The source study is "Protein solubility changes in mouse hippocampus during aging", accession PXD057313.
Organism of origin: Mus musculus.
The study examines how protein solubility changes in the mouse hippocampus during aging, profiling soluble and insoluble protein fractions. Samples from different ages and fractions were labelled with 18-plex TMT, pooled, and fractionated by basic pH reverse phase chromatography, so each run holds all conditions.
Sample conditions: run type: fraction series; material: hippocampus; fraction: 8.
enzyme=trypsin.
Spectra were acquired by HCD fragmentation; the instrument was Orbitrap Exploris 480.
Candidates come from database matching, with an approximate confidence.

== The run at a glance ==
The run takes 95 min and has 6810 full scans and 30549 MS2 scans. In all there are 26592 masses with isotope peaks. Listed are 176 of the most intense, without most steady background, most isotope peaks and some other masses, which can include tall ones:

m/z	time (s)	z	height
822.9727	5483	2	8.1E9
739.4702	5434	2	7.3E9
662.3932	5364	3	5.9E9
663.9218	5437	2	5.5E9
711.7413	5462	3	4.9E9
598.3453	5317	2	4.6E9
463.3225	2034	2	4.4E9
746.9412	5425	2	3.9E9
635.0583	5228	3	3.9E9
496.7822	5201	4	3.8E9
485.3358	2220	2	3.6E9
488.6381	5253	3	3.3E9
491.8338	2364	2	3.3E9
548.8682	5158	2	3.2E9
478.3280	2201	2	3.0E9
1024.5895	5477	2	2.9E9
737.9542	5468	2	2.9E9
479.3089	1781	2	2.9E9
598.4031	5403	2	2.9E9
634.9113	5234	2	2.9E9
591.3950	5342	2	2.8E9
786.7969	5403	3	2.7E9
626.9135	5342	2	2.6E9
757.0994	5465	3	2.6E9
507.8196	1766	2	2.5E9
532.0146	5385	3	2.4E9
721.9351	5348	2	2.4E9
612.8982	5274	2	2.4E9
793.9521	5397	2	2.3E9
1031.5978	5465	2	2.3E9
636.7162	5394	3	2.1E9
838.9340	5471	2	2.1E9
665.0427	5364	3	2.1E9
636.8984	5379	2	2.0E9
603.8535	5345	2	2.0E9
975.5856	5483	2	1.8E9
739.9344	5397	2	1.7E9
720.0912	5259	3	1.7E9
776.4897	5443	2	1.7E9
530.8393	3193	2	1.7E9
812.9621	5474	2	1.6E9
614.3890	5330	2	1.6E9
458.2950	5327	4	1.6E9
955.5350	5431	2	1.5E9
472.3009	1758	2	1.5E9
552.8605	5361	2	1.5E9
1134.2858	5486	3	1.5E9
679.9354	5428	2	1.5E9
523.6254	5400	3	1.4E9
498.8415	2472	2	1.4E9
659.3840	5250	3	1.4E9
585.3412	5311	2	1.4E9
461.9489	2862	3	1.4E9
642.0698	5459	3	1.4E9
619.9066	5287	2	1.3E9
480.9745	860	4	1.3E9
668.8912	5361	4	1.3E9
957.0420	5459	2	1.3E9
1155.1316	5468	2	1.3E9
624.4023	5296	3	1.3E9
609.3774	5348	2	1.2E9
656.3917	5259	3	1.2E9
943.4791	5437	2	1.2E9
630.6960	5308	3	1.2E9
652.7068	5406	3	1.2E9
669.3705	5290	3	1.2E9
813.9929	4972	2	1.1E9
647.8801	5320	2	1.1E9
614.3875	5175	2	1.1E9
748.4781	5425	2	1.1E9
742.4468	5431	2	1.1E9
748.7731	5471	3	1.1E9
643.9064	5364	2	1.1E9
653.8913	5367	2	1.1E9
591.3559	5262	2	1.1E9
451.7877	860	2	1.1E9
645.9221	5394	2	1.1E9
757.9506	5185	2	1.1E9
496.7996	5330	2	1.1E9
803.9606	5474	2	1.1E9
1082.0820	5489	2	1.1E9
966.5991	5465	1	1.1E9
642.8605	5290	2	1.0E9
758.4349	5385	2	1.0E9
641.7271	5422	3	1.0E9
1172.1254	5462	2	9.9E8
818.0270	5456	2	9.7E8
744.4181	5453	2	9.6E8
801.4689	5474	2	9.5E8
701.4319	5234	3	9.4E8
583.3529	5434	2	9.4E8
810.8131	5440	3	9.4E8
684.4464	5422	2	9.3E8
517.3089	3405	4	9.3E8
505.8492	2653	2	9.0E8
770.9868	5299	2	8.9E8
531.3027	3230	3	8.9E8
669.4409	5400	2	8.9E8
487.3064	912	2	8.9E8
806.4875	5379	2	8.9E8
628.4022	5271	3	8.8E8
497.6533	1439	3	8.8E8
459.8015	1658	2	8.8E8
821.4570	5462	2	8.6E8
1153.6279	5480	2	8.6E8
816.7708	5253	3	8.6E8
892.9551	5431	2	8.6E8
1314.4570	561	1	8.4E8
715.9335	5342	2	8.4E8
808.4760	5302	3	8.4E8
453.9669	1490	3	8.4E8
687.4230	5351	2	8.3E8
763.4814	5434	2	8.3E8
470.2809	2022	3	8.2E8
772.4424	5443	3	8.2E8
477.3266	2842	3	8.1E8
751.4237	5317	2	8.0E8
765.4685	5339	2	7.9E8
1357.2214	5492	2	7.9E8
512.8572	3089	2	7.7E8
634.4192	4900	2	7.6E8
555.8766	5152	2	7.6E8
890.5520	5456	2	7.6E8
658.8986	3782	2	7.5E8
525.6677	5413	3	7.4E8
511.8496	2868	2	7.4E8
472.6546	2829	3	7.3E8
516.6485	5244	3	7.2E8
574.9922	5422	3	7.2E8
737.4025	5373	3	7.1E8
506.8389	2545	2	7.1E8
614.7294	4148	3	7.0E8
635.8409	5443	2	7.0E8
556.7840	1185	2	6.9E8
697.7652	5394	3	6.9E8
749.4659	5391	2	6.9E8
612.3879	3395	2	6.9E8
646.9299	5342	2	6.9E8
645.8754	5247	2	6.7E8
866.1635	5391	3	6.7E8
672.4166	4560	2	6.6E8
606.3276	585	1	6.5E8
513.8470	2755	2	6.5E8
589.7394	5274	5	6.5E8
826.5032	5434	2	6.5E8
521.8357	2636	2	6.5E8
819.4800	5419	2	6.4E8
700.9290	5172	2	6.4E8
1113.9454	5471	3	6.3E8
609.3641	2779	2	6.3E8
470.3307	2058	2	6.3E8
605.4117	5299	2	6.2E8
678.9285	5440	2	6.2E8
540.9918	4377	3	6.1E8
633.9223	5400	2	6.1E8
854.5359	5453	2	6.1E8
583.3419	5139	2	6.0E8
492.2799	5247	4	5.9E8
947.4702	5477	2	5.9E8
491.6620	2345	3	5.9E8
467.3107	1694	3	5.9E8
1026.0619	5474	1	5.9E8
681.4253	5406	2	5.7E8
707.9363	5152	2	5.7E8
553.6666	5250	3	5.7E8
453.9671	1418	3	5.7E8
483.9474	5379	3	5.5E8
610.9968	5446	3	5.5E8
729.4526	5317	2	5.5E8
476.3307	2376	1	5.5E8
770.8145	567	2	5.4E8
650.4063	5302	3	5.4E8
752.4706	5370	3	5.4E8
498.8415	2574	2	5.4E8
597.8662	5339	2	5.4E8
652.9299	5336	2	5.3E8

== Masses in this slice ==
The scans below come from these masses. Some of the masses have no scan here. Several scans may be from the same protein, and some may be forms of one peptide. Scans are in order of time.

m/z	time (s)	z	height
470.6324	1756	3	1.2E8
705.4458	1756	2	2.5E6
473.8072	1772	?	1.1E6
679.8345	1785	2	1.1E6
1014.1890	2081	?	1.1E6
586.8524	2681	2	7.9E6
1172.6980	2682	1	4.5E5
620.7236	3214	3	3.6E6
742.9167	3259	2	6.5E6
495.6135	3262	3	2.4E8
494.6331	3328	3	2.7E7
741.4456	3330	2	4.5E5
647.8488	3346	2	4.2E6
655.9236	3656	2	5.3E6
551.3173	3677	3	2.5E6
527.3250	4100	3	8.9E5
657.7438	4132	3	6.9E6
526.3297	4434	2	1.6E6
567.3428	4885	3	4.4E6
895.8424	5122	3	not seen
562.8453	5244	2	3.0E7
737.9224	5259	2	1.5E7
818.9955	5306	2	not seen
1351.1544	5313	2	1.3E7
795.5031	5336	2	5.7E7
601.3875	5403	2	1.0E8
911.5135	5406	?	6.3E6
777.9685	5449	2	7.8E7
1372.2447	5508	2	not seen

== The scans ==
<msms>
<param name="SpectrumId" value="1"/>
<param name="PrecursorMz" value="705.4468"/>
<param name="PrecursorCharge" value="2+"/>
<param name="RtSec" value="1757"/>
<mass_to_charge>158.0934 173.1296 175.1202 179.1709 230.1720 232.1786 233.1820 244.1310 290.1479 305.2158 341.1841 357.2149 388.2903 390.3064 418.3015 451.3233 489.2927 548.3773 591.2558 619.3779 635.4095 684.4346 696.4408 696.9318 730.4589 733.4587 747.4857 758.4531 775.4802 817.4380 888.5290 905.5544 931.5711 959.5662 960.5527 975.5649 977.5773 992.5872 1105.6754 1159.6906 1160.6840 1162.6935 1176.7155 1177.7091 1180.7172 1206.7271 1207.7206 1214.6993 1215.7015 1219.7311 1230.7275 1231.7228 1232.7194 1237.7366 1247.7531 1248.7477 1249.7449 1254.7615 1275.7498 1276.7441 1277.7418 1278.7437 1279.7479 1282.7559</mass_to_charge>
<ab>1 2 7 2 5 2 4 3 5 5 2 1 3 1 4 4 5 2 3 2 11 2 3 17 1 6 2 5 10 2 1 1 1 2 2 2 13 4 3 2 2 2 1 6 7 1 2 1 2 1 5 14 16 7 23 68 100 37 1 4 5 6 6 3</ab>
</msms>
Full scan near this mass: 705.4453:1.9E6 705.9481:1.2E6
Best match: [TMTpro]-LSNRPSK[TMTpro]
Certainty: 90%
Alternatives: none
Source protein: Phosphatase and actin regulator 1 (Phactr1, Q2M3X8)
Assigned peaks:
  305.2158 tag ion
  390.3064 a1
  418.3015 b1
  451.3233 y1
  619.3779 b3
  635.4095 y3
  696.4408 precursor-18(2+)
  696.9318 precursor-17(2+)
  747.4857 a4
  758.4531 b4-17
  775.4802 b4
  888.5290 y5-17
  905.5544 y5
  931.5711 a6
  959.5662 b6
  975.5649 y6-17
  992.5872 y6

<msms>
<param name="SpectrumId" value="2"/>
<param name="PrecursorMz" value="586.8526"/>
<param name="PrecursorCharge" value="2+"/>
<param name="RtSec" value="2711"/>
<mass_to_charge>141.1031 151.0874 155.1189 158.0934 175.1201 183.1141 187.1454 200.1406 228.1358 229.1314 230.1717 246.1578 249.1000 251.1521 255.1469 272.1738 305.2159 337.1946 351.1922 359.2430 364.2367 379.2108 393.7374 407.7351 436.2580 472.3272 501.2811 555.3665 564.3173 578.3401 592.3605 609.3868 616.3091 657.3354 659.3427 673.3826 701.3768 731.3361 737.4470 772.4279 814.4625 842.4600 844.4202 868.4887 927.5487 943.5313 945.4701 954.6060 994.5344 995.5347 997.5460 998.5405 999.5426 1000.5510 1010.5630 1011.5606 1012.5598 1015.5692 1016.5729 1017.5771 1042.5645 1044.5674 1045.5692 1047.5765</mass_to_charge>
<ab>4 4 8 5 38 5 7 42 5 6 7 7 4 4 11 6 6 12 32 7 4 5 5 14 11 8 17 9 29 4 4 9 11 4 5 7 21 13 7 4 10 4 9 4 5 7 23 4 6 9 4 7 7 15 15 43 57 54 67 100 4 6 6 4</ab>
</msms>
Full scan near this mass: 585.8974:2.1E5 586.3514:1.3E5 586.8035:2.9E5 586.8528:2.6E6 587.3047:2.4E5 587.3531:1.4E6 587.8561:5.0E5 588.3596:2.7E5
Best match: [TMTpro]-MQHLIAR
Certainty: 99%
Alternatives: none
Source protein: Pyruvate kinase PKM (Pkm, P52480)
Assigned peaks:
  158.0934 y1-17
  175.1201 y1
  229.1314 y2-17
  246.1578 y2
  305.2159 tag ion
  359.2430 y3
  364.2367 int(HLI)
  379.2108 int(QHL)
  407.7351 b4(2+)
  436.2580 b1
  472.3272 y4
  564.3173 b2
  578.3401 precursor-17(2+)
  592.3605 y5-17
  609.3868 y5
  673.3826 a3
  701.3768 b3
  737.4470 y6
  814.4625 b4
  927.5487 b5

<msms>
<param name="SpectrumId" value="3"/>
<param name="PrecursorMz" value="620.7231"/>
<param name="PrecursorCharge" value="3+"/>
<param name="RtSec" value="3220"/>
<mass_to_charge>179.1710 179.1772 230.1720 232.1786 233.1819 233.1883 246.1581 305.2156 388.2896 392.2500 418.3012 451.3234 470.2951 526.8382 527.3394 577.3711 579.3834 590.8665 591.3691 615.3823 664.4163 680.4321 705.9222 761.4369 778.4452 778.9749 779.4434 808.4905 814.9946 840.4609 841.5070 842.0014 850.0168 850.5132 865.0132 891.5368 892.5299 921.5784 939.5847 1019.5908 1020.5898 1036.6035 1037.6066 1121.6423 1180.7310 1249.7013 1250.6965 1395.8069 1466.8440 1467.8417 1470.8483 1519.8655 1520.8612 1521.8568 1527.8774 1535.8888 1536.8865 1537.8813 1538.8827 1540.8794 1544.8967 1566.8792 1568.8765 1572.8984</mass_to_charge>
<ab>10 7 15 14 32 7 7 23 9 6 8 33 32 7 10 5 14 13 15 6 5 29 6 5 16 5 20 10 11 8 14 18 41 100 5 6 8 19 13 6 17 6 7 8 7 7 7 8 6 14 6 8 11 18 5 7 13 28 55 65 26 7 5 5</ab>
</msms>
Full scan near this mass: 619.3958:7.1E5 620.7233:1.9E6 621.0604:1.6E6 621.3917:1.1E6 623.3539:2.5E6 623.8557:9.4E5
Best match: [TMTpro]-SK[TMTpro]DLQTQK[TMTpro]
Certainty: 99%
Alternatives: none
Source protein: Laminin subunit alpha-2 (Lama2, Q60675)
Assigned peaks:
  305.2156 tag ion
  392.2500 b1
  451.3234 y1
  470.2951 b3(2+)
  526.8382 b4(2+)
  527.3394 b4(2+) 13C
  579.3834 y2
  590.8665 b5(2+)
  591.3691 b5(2+) 13C
  680.4321 y3
  808.4905 y4
  921.5784 y5
  939.5847 b3
  1036.6035 y6
  1037.6066 y6 13C
  1180.7310 b5

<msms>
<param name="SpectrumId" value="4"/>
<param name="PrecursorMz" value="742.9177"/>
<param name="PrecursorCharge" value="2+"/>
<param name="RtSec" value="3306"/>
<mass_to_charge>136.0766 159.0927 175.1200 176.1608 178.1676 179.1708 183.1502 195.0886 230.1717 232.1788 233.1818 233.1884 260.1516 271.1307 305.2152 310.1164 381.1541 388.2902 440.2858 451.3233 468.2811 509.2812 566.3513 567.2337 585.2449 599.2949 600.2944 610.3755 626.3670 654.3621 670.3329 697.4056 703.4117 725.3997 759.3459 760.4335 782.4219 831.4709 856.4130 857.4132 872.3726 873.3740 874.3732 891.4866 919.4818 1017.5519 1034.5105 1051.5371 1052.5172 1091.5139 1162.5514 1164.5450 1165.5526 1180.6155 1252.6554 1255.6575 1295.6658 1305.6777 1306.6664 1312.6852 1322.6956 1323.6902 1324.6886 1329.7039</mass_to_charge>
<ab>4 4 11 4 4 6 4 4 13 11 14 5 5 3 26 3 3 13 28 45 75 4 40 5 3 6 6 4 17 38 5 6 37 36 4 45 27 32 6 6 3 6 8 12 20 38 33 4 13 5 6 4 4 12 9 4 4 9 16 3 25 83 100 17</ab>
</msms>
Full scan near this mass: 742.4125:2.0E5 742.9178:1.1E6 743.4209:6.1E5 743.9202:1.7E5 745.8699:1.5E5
Best match: [TMTpro]-YWAGHDK[TMTpro]
Certainty: 99%
Alternatives: none
Source protein: Contactin-1 (Cntn1, P12960)
Assigned peaks:
  136.0766 Imm-Y
  159.0927 Imm-W
  195.0886 int(GH)
  305.2152 tag ion
  310.1164 int(GHD)
  381.1541 int(AGHD)
  440.2858 a1
  451.3233 y1
  468.2811 b1
  509.2812 y6(2+)
  566.3513 y2
  626.3670 a2
  654.3621 b2
  697.4056 a3
  703.4117 y3
  725.3997 b3
  760.4335 y4
  782.4219 b4
  831.4709 y5
  891.4866 a5
  919.4818 b5
  1017.5519 y6
  1034.5105 b6

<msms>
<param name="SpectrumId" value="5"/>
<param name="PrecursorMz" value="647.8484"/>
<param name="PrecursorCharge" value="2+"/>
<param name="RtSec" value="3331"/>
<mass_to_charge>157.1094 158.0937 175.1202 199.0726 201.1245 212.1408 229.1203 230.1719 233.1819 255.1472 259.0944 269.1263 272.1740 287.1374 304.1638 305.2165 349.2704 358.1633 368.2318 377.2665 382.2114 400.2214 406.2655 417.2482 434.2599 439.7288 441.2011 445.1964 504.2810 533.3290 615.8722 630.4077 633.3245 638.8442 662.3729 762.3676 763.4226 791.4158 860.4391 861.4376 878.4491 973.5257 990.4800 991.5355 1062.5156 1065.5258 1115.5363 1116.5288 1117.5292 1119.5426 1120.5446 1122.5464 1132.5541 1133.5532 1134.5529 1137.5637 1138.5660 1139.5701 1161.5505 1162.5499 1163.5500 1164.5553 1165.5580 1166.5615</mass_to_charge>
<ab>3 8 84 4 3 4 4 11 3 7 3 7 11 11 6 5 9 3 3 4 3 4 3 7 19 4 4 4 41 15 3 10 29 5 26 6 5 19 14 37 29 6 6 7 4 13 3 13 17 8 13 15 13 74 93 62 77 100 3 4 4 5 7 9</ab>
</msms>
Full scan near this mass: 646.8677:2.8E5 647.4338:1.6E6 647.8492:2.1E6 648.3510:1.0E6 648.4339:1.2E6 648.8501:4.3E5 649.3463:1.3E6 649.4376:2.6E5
Best match: [TMTpro]-EVEESLER
Certainty: 99%
Alternatives: none
Source protein: E3 ubiquitin-protein transferase MAEA (Maea, Q4VC33)
Assigned peaks:
  157.1094 y1-18
  158.0937 y1-17
  175.1202 y1
  287.1374 y2-17
  304.1638 y2
  305.2165 tag ion
  358.1633 int(VEE)
  400.2214 y3-17
  406.2655 a1
  417.2482 y3
  434.2599 b1
  445.1964 int(VEES)
  504.2810 y4
  533.3290 b2
  633.3245 y5
  638.8442 precursor-18(2+)
  662.3729 b3
  762.3676 y6
  763.4226 a4
  791.4158 b4
  860.4391 b5-18
  861.4376 y7
  878.4491 b5
  973.5257 b6-18
  991.5355 b6

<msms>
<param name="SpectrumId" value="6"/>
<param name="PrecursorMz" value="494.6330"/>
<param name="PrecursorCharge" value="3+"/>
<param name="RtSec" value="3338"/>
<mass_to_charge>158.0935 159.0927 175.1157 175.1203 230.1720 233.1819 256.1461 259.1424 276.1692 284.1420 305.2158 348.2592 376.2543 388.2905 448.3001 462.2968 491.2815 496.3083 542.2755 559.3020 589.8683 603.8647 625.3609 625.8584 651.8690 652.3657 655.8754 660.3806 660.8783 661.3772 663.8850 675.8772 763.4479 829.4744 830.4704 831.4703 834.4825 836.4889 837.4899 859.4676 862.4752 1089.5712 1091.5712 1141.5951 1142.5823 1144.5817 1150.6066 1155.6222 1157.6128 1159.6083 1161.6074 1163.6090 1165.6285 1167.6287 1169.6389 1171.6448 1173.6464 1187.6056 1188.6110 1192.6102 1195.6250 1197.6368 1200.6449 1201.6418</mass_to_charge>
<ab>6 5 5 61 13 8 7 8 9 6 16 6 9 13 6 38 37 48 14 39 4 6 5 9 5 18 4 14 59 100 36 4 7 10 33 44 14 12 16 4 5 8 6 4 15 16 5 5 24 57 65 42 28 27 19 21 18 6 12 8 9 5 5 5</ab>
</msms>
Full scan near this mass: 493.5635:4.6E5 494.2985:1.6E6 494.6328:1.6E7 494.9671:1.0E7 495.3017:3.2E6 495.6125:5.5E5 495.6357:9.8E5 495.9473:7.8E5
Best match: [TMTpro]-ADK[TMTpro]PWTR
Certainty: 98%
Alternatives: none
Source protein: Phosphatase and actin regulator 1 (Phactr1, Q2M3X8) (or a close relative)
Assigned peaks:
  158.0935 y1-17
  159.0927 Imm-W
  175.1203 y1
  259.1424 y2-17
  276.1692 y2
  305.2158 tag ion
  348.2592 a1
  376.2543 b1
  462.2968 b3(2+)
  491.2815 b2
  496.3083 y5(2+)
  542.2755 y4-17
  559.3020 y4
  603.8647 b5(2+)
  831.4703 int(DK[TMTpro]PW)

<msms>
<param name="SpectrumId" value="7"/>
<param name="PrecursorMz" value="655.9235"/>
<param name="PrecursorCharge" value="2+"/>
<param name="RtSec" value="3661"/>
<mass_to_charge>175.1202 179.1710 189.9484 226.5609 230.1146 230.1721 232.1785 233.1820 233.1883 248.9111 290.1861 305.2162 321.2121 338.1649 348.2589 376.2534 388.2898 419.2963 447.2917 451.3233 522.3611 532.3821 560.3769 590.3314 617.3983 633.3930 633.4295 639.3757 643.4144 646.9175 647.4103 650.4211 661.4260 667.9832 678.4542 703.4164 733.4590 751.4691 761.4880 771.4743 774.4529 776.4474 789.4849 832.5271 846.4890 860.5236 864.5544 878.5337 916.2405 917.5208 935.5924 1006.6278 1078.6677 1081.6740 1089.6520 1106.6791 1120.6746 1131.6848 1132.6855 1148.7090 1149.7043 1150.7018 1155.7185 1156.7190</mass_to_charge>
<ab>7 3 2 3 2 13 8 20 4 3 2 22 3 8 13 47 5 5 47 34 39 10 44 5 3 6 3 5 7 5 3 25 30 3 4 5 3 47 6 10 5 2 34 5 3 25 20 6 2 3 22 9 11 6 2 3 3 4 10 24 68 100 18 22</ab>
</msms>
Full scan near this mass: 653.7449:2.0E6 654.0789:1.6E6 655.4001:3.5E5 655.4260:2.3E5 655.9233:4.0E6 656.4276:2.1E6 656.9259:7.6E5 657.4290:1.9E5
Best match: [TMTpro]-AALTQAK[TMTpro]
Certainty: 99%
Alternatives: none
Source protein: Chromodomain-helicase-DNA-binding protein 8 (Chd8, Q09XV5) (or a close relative)
Assigned peaks:
  230.1146 int(TQ)
  305.2162 tag ion
  348.2589 a1
  376.2534 b1
  419.2963 a2
  447.2917 b2
  451.3233 y1
  522.3611 y2
  532.3821 a3
  560.3769 b3
  633.3930 y3-17
  633.4295 a4
  643.4144 b4-18
  646.9175 precursor-18(2+)
  647.4103 precursor-17(2+)
  650.4211 y3
  661.4260 b4
  733.4590 y4-18
  751.4691 y4
  761.4880 a5
  771.4743 b5-18
  789.4849 b5
  832.5271 a6
  860.5236 b6
  864.5544 y5
  935.5924 y6

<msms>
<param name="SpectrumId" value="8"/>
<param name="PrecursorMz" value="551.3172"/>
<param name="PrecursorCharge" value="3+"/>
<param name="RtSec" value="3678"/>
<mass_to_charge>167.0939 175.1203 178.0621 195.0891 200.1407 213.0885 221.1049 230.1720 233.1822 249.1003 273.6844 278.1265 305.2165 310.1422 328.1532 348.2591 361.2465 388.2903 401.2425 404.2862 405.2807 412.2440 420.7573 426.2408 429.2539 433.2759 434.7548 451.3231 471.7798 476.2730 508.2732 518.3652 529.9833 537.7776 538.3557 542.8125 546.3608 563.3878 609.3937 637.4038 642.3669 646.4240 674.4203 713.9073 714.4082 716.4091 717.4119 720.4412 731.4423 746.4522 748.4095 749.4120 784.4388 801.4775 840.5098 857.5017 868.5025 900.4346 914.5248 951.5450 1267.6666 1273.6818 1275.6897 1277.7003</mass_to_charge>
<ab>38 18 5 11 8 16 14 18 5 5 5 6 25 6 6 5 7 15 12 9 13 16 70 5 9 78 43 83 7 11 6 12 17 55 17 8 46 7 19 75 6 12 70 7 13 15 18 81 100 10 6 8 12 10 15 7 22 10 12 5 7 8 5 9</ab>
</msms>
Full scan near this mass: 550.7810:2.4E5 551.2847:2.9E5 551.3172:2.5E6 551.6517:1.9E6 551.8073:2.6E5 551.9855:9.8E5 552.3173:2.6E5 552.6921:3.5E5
Best match: [TMTpro]-QLQGHM[Oxidation]WK[TMTpro]
Certainty: 99%
Alternatives: none
Source protein: Enolase-phosphatase E1 (Enoph1, Q8BGB7)
Assigned peaks:
  167.0939 int(GH-28)
  195.0891 int(GH)
  305.2165 tag ion
  405.2807 a1
  426.2408 b5-17(2+)
  433.2759 b1
  434.7548 b5(2+)
  451.3231 y1
  508.2732 b6(2+)
  518.3652 a2
  529.9833 precursor-64(3+)
  546.3608 b2
  637.4038 y2
  646.4240 a3
  674.4203 b3
  720.4412 y3-64
  731.4423 b4
  784.4388 y3
  840.5098 a5
  857.5017 y4-64
  868.5025 b5
  914.5248 y5-64
  951.5450 b6-64

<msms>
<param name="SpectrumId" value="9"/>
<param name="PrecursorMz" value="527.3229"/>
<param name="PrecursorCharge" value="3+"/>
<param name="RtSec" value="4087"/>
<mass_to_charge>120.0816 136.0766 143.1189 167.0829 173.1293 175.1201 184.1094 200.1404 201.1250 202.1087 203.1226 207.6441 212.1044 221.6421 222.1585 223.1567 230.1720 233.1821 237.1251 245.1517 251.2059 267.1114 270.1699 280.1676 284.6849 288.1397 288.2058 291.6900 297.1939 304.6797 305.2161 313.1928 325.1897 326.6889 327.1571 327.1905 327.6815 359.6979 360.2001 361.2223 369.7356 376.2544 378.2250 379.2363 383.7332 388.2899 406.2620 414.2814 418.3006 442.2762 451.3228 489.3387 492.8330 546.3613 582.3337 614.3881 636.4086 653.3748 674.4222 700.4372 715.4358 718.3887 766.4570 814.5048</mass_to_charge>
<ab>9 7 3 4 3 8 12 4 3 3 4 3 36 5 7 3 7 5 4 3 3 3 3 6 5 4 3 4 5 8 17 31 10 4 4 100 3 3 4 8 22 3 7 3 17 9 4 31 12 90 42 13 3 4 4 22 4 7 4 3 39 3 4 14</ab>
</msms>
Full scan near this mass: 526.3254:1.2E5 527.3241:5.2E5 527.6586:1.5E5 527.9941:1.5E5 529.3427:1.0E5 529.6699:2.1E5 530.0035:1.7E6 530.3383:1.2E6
Best match: [TMTpro]-HPNIVTYK[TMTpro]
Certainty: 99%
Alternatives: none
Source protein: Serine/threonine-protein kinase Nek4 (Nek4, Q9Z1J2)
Assigned peaks:
  136.0766 Imm-Y
  173.1293 int(VT-28)
  184.1094 int(PN-28)
  201.1250 int(VT)
  212.1044 int(PN)
  221.6421 b1(2+)
  270.1699 b2(2+)
  305.2161 tag ion
  325.1897 int(PNI)
  327.1905 b3(2+)
  383.7332 b4(2+)
  414.2814 a1
  442.2762 b1
  451.3228 y1
  614.3881 y2
  653.3748 b3
  715.4358 y3
  766.4570 b4
  814.5048 y4

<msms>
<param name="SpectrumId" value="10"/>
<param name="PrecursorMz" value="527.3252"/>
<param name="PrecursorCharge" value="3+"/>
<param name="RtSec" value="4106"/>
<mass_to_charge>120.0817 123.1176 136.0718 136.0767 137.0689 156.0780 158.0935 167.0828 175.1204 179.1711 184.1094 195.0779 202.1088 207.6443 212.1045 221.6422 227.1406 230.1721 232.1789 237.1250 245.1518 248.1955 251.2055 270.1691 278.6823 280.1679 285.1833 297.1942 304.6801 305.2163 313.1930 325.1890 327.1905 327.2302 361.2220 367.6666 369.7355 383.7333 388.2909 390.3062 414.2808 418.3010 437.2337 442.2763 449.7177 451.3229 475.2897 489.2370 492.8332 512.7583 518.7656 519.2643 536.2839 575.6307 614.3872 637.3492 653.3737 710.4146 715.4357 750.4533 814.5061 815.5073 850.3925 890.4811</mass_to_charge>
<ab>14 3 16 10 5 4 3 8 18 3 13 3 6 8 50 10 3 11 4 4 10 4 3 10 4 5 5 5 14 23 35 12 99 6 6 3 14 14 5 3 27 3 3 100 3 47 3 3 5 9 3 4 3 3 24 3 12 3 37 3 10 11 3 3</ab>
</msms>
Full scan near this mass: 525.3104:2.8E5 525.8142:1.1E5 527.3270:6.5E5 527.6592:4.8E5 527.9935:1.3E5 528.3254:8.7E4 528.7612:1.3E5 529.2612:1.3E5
The same precursor as scan 9 and at about the same time. The peaks in common include that scan's b2(2+), b3, b3(2+), b4(2+), y1, y2, y3 and y4.
Best match: [TMTpro]-HPNIVTYK[TMTpro]
Certainty: 99%
Alternatives: none
Source protein: Serine/threonine-protein kinase Nek4 (Nek4, Q9Z1J2)
Assigned peaks:
  136.0767 Imm-Y
  184.1094 int(PN-28)
  212.1045 int(PN)
  221.6422 b1(2+)
  270.1691 b2(2+)
  305.2163 tag ion
  325.1890 int(PNI)
  327.1905 b3(2+)
  383.7333 b4(2+)
  414.2808 a1
  442.2763 b1
  451.3229 y1
  614.3872 y2
  653.3737 b3
  715.4357 y3
  814.5061 y4
  815.5073 y4 13C

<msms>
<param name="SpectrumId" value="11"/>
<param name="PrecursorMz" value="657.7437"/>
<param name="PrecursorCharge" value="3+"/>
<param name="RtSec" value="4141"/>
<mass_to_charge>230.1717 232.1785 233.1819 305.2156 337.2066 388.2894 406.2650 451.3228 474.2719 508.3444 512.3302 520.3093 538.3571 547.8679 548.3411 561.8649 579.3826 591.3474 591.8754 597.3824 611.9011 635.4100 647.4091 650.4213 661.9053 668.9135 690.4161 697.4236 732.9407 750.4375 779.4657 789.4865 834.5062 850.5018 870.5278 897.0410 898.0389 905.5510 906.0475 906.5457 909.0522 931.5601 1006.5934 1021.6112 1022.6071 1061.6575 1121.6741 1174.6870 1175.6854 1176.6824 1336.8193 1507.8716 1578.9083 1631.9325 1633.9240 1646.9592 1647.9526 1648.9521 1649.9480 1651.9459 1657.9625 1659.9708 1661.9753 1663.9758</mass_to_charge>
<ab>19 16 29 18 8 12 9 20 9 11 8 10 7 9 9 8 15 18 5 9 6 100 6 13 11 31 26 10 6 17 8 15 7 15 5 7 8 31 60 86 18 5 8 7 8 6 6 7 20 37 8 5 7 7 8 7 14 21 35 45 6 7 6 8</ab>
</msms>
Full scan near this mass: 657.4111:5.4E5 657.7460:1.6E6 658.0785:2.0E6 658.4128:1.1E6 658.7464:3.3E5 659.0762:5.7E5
Best match: [TMTpro]-TNAVVK[TMTpro]DPSK[TMTpro]
Certainty: 99%
Alternatives: none
Source protein: Laminin subunit alpha-2 (Lama2, Q60675)
Assigned peaks:
  305.2156 tag ion
  406.2650 b1
  451.3228 y1
  520.3093 b2
  538.3571 y2
  591.3474 b3
  591.8754 y5(2+)
  635.4100 y3
  647.4091 int(VK[TMTpro]D)
  668.9135 b7(2+)
  690.4161 b4
  750.4375 y4
  789.4865 b5
  1336.8193 b7

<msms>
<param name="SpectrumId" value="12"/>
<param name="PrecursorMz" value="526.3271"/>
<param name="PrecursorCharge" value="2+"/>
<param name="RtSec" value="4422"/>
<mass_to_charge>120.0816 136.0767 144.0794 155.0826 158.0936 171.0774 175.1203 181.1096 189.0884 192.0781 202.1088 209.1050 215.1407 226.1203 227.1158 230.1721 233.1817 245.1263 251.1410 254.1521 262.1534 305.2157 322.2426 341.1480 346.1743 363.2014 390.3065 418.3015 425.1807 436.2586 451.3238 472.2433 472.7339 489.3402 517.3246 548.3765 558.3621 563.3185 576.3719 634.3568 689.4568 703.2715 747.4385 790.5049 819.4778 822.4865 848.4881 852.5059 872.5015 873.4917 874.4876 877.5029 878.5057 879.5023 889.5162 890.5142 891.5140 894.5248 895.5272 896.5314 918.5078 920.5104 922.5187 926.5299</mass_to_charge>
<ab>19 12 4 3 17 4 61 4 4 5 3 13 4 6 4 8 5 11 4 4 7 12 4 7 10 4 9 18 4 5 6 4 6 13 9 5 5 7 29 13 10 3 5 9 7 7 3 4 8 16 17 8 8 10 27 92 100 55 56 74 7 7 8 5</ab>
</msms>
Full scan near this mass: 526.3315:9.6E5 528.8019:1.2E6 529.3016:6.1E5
Best match: [TMTpro]-LASLTSR
Certainty: 99%
Alternatives: none
Source protein: Protein phosphatase 1 regulatory subunit 12B (Ppp1r12b, Q8BG95) (or a close relative)
Assigned peaks:
  158.0936 y1-17
  175.1203 y1
  245.1263 y2-17
  262.1534 y2
  305.2157 tag ion
  346.1743 y3-17
  363.2014 y3
  390.3065 a1
  418.3015 b1
  489.3402 b2
  517.3246 precursor-18(2+)
  548.3765 a3
  558.3621 b3-18
  563.3185 y5
  576.3719 b3
  634.3568 y6
  689.4568 b4
  790.5049 b5

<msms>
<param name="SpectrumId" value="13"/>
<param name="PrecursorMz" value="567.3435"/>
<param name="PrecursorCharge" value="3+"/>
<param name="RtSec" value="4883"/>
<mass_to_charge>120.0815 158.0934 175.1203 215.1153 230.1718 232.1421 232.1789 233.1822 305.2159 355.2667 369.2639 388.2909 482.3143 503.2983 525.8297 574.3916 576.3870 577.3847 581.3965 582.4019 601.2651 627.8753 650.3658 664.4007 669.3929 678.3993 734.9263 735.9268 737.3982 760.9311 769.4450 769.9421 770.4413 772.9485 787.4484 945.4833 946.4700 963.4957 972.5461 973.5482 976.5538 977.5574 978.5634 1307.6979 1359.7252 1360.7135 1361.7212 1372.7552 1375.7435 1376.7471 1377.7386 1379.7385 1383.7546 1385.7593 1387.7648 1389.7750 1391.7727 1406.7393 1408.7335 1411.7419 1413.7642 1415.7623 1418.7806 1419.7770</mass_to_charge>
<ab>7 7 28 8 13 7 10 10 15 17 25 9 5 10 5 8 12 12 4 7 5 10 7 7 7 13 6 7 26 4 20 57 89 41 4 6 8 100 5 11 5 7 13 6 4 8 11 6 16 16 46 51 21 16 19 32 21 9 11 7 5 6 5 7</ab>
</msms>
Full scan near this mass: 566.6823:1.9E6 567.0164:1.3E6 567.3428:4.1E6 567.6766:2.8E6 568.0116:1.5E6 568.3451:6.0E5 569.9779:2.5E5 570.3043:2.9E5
Best match: [TMTpro]-K[TMTpro]PESFGTIGR
Certainty: 99%
Alternatives: none
Source protein: Short transient receptor potential channel 4 (Trpc4, Q9QUQ5)
Assigned peaks:
  120.0815 Imm-F
  158.0934 y1-17
  175.1203 y1
  215.1153 y2-17
  232.1421 y2
  305.2159 tag ion
  369.2639 b1(2+)
  482.3143 b3(2+)
  503.2983 y5
  525.8297 b4(2+)
  627.8753 b6(2+)
  650.3658 y6
  669.3929 b7-18(2+)
  678.3993 b7(2+)
  737.3982 y7
  945.4833 y9-18
  946.4700 y9-17
  963.4957 y9

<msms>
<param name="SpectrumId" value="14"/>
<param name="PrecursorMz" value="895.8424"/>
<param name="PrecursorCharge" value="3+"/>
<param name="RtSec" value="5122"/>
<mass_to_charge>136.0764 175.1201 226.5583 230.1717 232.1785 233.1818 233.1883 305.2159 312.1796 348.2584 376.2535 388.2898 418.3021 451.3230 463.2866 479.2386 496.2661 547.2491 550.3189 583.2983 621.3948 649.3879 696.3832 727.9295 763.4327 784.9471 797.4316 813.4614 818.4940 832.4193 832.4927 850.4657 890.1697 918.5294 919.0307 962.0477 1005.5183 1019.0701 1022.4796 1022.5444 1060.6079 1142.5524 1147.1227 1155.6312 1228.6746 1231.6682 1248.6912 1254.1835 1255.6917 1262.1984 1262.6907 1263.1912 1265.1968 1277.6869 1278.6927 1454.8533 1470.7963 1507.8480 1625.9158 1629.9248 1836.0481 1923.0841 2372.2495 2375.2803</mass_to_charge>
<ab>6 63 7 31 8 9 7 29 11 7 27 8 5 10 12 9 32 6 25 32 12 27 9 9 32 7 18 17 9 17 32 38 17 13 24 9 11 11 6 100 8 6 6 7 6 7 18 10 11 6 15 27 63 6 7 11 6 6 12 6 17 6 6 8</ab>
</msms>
Best match: [TMTpro]-ASSVNSPLGNK[TMTpro]PQTLSPSHR
Certainty: 99%
Alternatives: none
Source protein: Zinc finger C2HC domain-containing protein 1A (Zc2hc1a, Q8BJH1)
Assigned peaks:
  175.1201 y1
  305.2159 tag ion
  312.1796 y2
  348.2584 a1
  376.2535 b1
  463.2866 b2
  479.2386 y4-17
  496.2661 y4
  550.3189 b3
  583.2983 y5
  621.3948 a4
  649.3879 b4
  696.3832 y6
  727.9295 y10(2+)
  763.4327 b5
  784.9471 y11(2+)
  797.4316 y7
  813.4614 y12(2+)
  832.4927 b11(2+)
  850.4657 b6
  890.1697 precursor-17(3+)
  918.5294 y14(2+)
  919.0307 y14(2+) 13C
  962.0477 y15(2+)
  1005.5183 y9-17
  1019.0701 y16(2+)
  1022.5444 y9
  1060.6079 b8
  1147.1227 y19-17(2+)
  1155.6312 y19(2+)
  1231.6682 b10
  1454.8533 y10
  1625.9158 y12
  1836.0481 y14
  1923.0841 y15

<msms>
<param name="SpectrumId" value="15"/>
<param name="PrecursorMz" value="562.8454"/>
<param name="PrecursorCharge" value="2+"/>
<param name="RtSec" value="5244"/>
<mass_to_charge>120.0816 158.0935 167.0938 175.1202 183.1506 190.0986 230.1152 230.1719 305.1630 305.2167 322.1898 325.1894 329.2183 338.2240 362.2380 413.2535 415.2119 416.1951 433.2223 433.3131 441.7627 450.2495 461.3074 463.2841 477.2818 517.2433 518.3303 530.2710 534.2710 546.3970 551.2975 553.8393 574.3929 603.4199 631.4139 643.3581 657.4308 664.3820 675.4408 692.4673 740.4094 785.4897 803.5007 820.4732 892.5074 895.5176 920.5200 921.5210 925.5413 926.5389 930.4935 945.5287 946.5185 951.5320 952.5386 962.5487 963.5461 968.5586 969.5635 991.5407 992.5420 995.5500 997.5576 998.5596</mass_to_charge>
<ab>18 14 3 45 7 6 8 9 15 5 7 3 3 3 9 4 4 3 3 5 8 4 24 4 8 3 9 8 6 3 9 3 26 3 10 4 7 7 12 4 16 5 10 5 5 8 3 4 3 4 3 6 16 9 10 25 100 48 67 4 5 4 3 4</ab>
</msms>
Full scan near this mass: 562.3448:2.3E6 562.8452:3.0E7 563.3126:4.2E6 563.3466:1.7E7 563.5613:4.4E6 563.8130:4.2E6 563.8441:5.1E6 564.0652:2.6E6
Best match: [TMTpro]-GVLTQFR
Certainty: 99%
Alternatives: none
Source protein: (E3-independent) E2 ubiquitin-conjugating enzyme UBE2O (Ube2o, Q6ZPJ3)
Assigned peaks:
  120.0816 Imm-F
  158.0935 y1-17
  175.1202 y1
  305.1630 y2-17
  305.2167 tag ion
  322.1898 y2
  362.2380 b1
  433.2223 y3-17
  433.3131 a2
  450.2495 y3
  461.3074 b2
  534.2710 y4-17
  546.3970 a3
  551.2975 y4
  553.8393 precursor-18(2+)
  574.3929 b3
  657.4308 b4-18
  664.3820 y5
  675.4408 b4
  785.4897 b5-18
  803.5007 b5

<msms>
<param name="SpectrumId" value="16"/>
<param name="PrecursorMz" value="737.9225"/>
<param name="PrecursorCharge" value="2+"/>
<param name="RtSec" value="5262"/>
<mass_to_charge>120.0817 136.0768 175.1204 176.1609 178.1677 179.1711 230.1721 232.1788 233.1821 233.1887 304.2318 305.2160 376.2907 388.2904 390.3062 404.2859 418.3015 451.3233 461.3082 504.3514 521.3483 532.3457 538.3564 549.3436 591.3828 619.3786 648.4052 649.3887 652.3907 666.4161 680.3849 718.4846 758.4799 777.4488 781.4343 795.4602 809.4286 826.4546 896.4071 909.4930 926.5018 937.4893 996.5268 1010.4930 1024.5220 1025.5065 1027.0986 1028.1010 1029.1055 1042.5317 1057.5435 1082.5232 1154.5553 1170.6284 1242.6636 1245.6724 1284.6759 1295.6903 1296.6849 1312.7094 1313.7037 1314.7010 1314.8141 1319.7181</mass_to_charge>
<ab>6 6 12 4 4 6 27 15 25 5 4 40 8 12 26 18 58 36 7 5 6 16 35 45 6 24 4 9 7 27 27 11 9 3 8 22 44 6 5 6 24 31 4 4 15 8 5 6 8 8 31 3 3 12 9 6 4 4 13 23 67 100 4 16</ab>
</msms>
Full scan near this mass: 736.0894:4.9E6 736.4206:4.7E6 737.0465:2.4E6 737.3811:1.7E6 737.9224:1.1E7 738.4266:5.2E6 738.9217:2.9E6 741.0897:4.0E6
Best match: [TMTpro]-LMMEQSK[TMTpro]
Certainty: 99%
Alternatives: none
Source protein: A kinase (PRKA) anchor protein 8-like (Akap8l, Q5RL57)
Assigned peaks:
  305.2160 tag ion
  390.3062 a1
  418.3015 b1
  451.3233 y1
  521.3483 a2
  538.3564 y2
  549.3436 b2
  648.4052 y3-18
  649.3887 y3-17
  652.3907 a3
  666.4161 y3
  680.3849 b3
  777.4488 y4-18
  781.4343 a4
  795.4602 y4
  809.4286 b4
  909.4930 a5
  926.5018 y5
  937.4893 b5
  996.5268 a6
  1024.5220 b6
  1057.5435 y6

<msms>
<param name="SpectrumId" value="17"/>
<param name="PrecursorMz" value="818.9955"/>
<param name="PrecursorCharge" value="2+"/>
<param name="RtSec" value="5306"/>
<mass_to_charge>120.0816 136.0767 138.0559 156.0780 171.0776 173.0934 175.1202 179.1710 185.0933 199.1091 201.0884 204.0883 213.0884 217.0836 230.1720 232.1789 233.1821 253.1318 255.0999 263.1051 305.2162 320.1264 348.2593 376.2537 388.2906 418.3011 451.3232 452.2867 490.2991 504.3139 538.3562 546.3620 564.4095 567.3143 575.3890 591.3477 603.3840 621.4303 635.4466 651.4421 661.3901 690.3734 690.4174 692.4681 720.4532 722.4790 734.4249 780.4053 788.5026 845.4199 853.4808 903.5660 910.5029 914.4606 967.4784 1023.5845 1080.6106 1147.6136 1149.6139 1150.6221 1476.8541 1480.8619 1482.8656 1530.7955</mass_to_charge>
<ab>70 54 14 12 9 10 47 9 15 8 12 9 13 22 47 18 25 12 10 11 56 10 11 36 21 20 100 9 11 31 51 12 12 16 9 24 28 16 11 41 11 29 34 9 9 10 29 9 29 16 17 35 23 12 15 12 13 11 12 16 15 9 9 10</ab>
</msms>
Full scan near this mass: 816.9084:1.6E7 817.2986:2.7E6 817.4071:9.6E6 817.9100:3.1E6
Best match: [TMTpro]-AQVMPNGALK[TMTpro]
Certainty: 99%
Alternatives: none
Source protein: (E3-independent) E2 ubiquitin-conjugating enzyme UBE2O (Ube2o, Q6ZPJ3)
Assigned peaks:
  305.2162 tag ion
  348.2593 a1
  376.2537 b1
  451.3232 y1
  452.2867 y6(2+)
  504.3139 b2
  564.4095 y2
  575.3890 a3
  603.3840 b3
  635.4466 y3
  692.4681 y4
  734.4249 b4
  903.5660 y6

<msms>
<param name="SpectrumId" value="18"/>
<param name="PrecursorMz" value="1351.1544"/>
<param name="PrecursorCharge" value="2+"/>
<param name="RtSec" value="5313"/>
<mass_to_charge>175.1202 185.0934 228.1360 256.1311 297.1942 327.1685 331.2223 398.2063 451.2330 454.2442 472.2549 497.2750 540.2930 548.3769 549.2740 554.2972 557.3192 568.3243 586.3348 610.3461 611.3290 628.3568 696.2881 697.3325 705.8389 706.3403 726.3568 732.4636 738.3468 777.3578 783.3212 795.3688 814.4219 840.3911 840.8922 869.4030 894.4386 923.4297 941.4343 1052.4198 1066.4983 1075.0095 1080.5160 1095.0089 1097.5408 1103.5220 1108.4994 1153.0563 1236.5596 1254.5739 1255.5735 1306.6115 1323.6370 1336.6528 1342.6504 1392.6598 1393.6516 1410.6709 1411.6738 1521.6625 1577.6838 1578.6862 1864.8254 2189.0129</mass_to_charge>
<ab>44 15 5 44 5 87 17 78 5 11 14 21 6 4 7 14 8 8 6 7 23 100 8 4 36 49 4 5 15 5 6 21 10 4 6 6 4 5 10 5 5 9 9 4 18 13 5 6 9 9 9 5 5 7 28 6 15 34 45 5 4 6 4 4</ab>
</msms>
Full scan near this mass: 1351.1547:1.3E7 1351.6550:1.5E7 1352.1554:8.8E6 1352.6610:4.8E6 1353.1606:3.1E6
Best match: [Acetyl]-AAAAAVGPGLGSGPGDSPEGPEADAPERR
Certainty: 99%
Alternatives: none
Source protein: Vacuolar protein sorting-associated protein 51 homolog (Vps51, Q3UVL4)
Assigned peaks:
  175.1202 y1
  185.0934 b2
  228.1360 a3
  256.1311 b3
  327.1685 b4
  331.2223 y2
  398.2063 b5
  454.2442 int(APER)
  497.2750 b6
  540.2930 y4-17
  554.2972 b7
  557.3192 y4
  610.3461 y5-18
  611.3290 y5-17
  628.3568 y5
  726.3568 y6-17
  814.4219 y7
  840.3911 y16(2+)
  840.8922 y16(2+) 13C
  1080.5160 y10-17
  1097.5408 y10
  1255.5735 b28-17(2+)
  1306.6115 y12-17
  1323.6370 y12
  1342.6504 precursor-17(2+)
  1392.6598 y13-18
  1393.6516 y13-17
  1410.6709 y13
  1411.6738 y13 13C

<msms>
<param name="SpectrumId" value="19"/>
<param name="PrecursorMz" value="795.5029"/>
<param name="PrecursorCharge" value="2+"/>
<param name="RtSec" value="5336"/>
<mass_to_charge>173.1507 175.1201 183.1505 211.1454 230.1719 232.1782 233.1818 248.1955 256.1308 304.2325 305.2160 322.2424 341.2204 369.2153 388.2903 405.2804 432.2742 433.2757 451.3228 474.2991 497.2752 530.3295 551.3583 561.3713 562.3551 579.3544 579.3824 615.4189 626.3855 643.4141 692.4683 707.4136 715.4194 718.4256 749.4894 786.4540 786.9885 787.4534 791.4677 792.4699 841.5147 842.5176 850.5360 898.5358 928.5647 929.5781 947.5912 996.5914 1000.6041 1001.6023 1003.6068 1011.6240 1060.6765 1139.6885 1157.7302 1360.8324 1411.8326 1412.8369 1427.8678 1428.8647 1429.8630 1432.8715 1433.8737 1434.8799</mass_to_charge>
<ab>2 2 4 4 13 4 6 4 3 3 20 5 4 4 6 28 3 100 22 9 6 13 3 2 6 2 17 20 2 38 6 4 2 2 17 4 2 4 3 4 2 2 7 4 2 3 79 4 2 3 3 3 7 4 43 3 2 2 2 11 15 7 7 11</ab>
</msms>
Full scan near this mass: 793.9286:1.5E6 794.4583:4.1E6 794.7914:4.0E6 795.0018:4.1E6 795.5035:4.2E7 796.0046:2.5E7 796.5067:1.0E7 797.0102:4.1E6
Best match: [TMTpro]-QPLPTGLQK[TMTpro]
Certainty: 99%
Alternatives: none
Source protein: Vacuolar protein sorting-associated protein 33A (Vps33a, Q9D2N9)
Assigned peaks:
  183.1505 int(PL-28)
  211.1454 int(PL)
  256.1308 int(PTG)
  305.2160 tag ion
  369.2153 int(LPTG)
  405.2804 a1
  433.2757 b1
  451.3228 y1
  474.2991 y6(2+)
  497.2752 int(PTGLQ)
  530.3295 b2
  561.3713 y2-18
  562.3551 y2-17
  579.3544 int(PLPTGL)
  579.3824 y2
  615.4189 a3
  626.3855 b3-17
  643.4141 b3
  692.4683 y3
  749.4894 y4
  786.9885 precursor-17(2+)
  841.5147 b5
  842.5176 b5 13C
  850.5360 y5
  898.5358 b6
  929.5781 y6-18
  947.5912 y6
  1011.6240 b7
  1060.6765 y7
  1139.6885 b8
  1157.7302 y8

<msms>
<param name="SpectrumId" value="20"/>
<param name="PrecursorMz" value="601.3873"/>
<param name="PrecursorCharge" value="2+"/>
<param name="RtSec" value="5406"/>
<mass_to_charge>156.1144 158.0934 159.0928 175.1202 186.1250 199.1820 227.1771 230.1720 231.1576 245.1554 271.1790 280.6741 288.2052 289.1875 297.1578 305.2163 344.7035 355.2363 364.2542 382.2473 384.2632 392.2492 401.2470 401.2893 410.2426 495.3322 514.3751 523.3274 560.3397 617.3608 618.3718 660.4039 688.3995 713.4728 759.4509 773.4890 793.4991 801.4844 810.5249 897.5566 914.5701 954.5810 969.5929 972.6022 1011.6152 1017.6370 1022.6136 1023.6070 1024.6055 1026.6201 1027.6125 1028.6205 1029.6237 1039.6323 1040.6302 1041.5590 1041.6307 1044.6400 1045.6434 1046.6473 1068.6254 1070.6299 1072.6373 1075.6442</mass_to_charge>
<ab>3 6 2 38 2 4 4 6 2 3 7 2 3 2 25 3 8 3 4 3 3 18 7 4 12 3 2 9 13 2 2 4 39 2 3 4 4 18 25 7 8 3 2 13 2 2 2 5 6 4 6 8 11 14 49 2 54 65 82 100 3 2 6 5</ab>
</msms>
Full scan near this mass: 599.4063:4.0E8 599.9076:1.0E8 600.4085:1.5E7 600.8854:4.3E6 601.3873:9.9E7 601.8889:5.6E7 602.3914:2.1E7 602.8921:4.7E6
Best match: [TMTpro]-SPAQILLR
Certainty: 80%
Alternatives: [TMTpro]-SPAQILIR 20%
The I/L forms fit the peaks equally well.
Source protein: Aldo-keto reductase family 1 member A1 (Akr1a1, Q9JII6) (or a close relative)
Assigned peaks (first sequence):
  158.0934 y1-17
  175.1202 y1
  271.1790 y2-17
  288.2052 y2
  297.1578 int(PAQ)
  305.2163 tag ion
  355.2363 int(QIL)
  364.2542 a1
  384.2632 y3-17
  392.2492 b1
  401.2893 y3
  410.2426 int(PAQI)
  514.3751 y4
  523.3274 int(PAQIL)
  560.3397 b3
  660.4039 a4
  688.3995 b4
  713.4728 y6
  773.4890 a5
  793.4991 y7-17
  801.4844 b5
  810.5249 y7
  914.5701 b6

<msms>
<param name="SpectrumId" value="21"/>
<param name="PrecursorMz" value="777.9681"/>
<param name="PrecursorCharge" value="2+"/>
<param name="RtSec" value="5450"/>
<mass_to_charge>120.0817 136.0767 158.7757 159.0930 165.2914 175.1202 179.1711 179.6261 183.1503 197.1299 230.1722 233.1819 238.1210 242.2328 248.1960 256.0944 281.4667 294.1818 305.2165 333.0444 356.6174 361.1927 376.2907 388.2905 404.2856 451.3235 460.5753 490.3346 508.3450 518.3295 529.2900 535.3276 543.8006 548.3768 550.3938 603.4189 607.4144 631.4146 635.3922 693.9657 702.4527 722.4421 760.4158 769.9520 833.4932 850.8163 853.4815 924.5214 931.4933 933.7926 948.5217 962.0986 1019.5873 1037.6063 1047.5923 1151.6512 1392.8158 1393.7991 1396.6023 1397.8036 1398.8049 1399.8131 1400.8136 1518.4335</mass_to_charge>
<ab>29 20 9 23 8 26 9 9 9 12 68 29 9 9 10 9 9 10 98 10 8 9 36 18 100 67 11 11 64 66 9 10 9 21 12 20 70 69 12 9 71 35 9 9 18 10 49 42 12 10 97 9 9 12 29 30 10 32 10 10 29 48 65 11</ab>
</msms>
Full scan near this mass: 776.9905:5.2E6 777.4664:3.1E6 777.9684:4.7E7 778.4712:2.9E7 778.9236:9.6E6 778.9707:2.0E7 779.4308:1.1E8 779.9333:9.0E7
Best match: [TMTpro]-VNLAMDVGK[TMTpro]
Certainty: 99%
Alternatives: none
Source protein: Pyruvate kinase PKM (Pkm, P52480)
Assigned peaks:
  305.2165 tag ion
  376.2907 a1
  404.2856 b1
  451.3235 y1
  490.3346 a2
  508.3450 y2
  518.3295 b2
  603.4189 a3
  607.4144 y3
  631.4146 b3
  702.4527 b4
  722.4421 y4
  833.4932 b5
  853.4815 y5
  924.5214 y6
  931.4933 b6-17
  948.5217 b6
  1019.5873 y7-18
  1037.6063 y7
  1047.5923 b7
  1151.6512 y8

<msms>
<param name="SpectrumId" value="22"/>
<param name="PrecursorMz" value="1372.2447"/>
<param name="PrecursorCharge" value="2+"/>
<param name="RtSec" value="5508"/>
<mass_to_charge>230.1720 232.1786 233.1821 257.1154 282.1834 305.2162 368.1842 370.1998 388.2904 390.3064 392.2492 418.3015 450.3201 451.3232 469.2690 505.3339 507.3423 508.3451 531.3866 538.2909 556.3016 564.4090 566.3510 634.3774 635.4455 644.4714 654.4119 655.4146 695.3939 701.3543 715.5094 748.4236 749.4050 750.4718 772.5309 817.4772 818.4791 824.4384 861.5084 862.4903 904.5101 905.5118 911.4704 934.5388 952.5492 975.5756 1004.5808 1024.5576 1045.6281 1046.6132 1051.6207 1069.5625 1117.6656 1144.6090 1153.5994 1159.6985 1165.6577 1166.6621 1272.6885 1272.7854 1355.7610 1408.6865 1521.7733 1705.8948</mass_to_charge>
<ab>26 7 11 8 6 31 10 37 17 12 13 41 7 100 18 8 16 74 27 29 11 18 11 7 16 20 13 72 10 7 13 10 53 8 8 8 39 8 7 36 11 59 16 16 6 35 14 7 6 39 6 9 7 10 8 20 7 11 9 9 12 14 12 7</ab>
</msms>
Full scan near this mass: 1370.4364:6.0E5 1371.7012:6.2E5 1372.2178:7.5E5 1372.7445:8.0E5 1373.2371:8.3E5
Best match: [TMTpro]-SLQDIIAILGM[Oxidation]DELSEEDK[TMTpro]
Certainty: 99%
Alternatives: none
Source protein: ATP synthase F(1) complex catalytic subunit beta, mitochondrial (Atp5f1b, P56480)
Assigned peaks:
  305.2162 tag ion
  392.2492 b1
  451.3232 y1
  505.3339 b2
  566.3510 y2
  695.3939 y3
  748.4236 b4
  824.4384 y4
  861.5084 b5
  911.4704 y5
  1024.5576 y6
  1045.6281 b7
  1153.5994 y7
  1408.6865 y10-64
  1521.7733 y11-64
  1705.8948 y13-64

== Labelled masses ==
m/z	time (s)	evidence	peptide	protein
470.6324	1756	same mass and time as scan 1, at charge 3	[TMTpro]-LSNRPSK[TMTpro]	Phactr1
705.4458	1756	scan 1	[TMTpro]-LSNRPSK[TMTpro]	Phactr1
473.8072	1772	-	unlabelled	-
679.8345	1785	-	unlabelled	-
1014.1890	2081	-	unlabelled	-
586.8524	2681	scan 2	[TMTpro]-MQHLIAR	Pkm
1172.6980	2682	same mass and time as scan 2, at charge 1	[TMTpro]-MQHLIAR	Pkm
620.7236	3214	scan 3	[TMTpro]-SK[TMTpro]DLQTQK[TMTpro]	Lama2
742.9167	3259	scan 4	[TMTpro]-YWAGHDK[TMTpro]	Cntn1
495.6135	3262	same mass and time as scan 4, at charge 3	[TMTpro]-YWAGHDK[TMTpro]	Cntn1
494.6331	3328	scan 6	[TMTpro]-ADK[TMTpro]PWTR	Phactr1 (or a close relative)
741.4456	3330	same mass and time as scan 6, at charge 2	[TMTpro]-ADK[TMTpro]PWTR	Phactr1 (or a close relative)
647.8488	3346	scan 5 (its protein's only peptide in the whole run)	[TMTpro]-EVEESLER	Maea (rests on one peptide)
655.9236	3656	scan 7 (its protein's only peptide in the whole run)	[TMTpro]-AALTQAK[TMTpro]	Chd8 (or a close relative) (rests on one peptide)
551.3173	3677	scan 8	[TMTpro]-QLQGHM[Oxidation]WK[TMTpro]	Enoph1
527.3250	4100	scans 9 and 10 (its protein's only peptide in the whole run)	[TMTpro]-HPNIVTYK[TMTpro]	Nek4 (rests on one peptide)
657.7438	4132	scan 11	[TMTpro]-TNAVVK[TMTpro]DPSK[TMTpro]	Lama2
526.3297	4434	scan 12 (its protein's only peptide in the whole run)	[TMTpro]-LASLTSR	Ppp1r12b (or a close relative) (rests on one peptide)
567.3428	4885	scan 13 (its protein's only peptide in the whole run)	[TMTpro]-K[TMTpro]PESFGTIGR	Trpc4 (rests on one peptide)
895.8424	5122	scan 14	[TMTpro]-ASSVNSPLGNK[TMTpro]PQTLSPSHR	Zc2hc1a
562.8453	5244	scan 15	[TMTpro]-GVLTQFR	Ube2o
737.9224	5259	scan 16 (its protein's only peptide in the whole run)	[TMTpro]-LMMEQSK[TMTpro]	Akap8l (rests on one peptide)
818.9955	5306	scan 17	[TMTpro]-AQVMPNGALK[TMTpro]	Ube2o
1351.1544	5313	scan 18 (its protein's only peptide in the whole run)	[Acetyl]-AAAAAVGPGLGSGPGDSPEGPEADAPERR	Vps51 (rests on one peptide)
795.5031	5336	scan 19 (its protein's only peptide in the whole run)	[TMTpro]-QPLPTGLQK[TMTpro]	Vps33a (rests on one peptide)
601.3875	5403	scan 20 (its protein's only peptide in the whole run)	[TMTpro]-SPAQILLR (I or L uncertain)	Akr1a1 (or a close relative) (rests on one peptide)
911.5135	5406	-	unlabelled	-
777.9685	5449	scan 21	[TMTpro]-VNLAMDVGK[TMTpro]	Pkm
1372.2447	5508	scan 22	[TMTpro]-SLQDIIAILGM[Oxidation]DELSEEDK[TMTpro]	Atp5f1b

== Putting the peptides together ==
- Scans 1 and 6: 2 peptides of Phosphatase and actin regulator 1 (Phactr1, Q2M3X8). These scans cover residues 428-434 and 538-544 of its 580 residues. 1 of the peptides could also come from a close relative.
- Scans 2 and 21: 2 peptides of Pyruvate kinase PKM (Pkm, P52480). These scans cover residues 377-383 and 490-498 of its 531 residues.
- Scans 3 and 11: 2 peptides of Laminin subunit alpha-2 (Lama2, Q60675). These scans cover residues 1726-1733 and 2075-2084 of its 3118 residues.
- Scans 15 and 17: 2 peptides of (E3-independent) E2 ubiquitin-conjugating enzyme UBE2O (Ube2o, Q6ZPJ3). These scans cover residues 1152-1161 and 1267-1273 of its 1288 residues.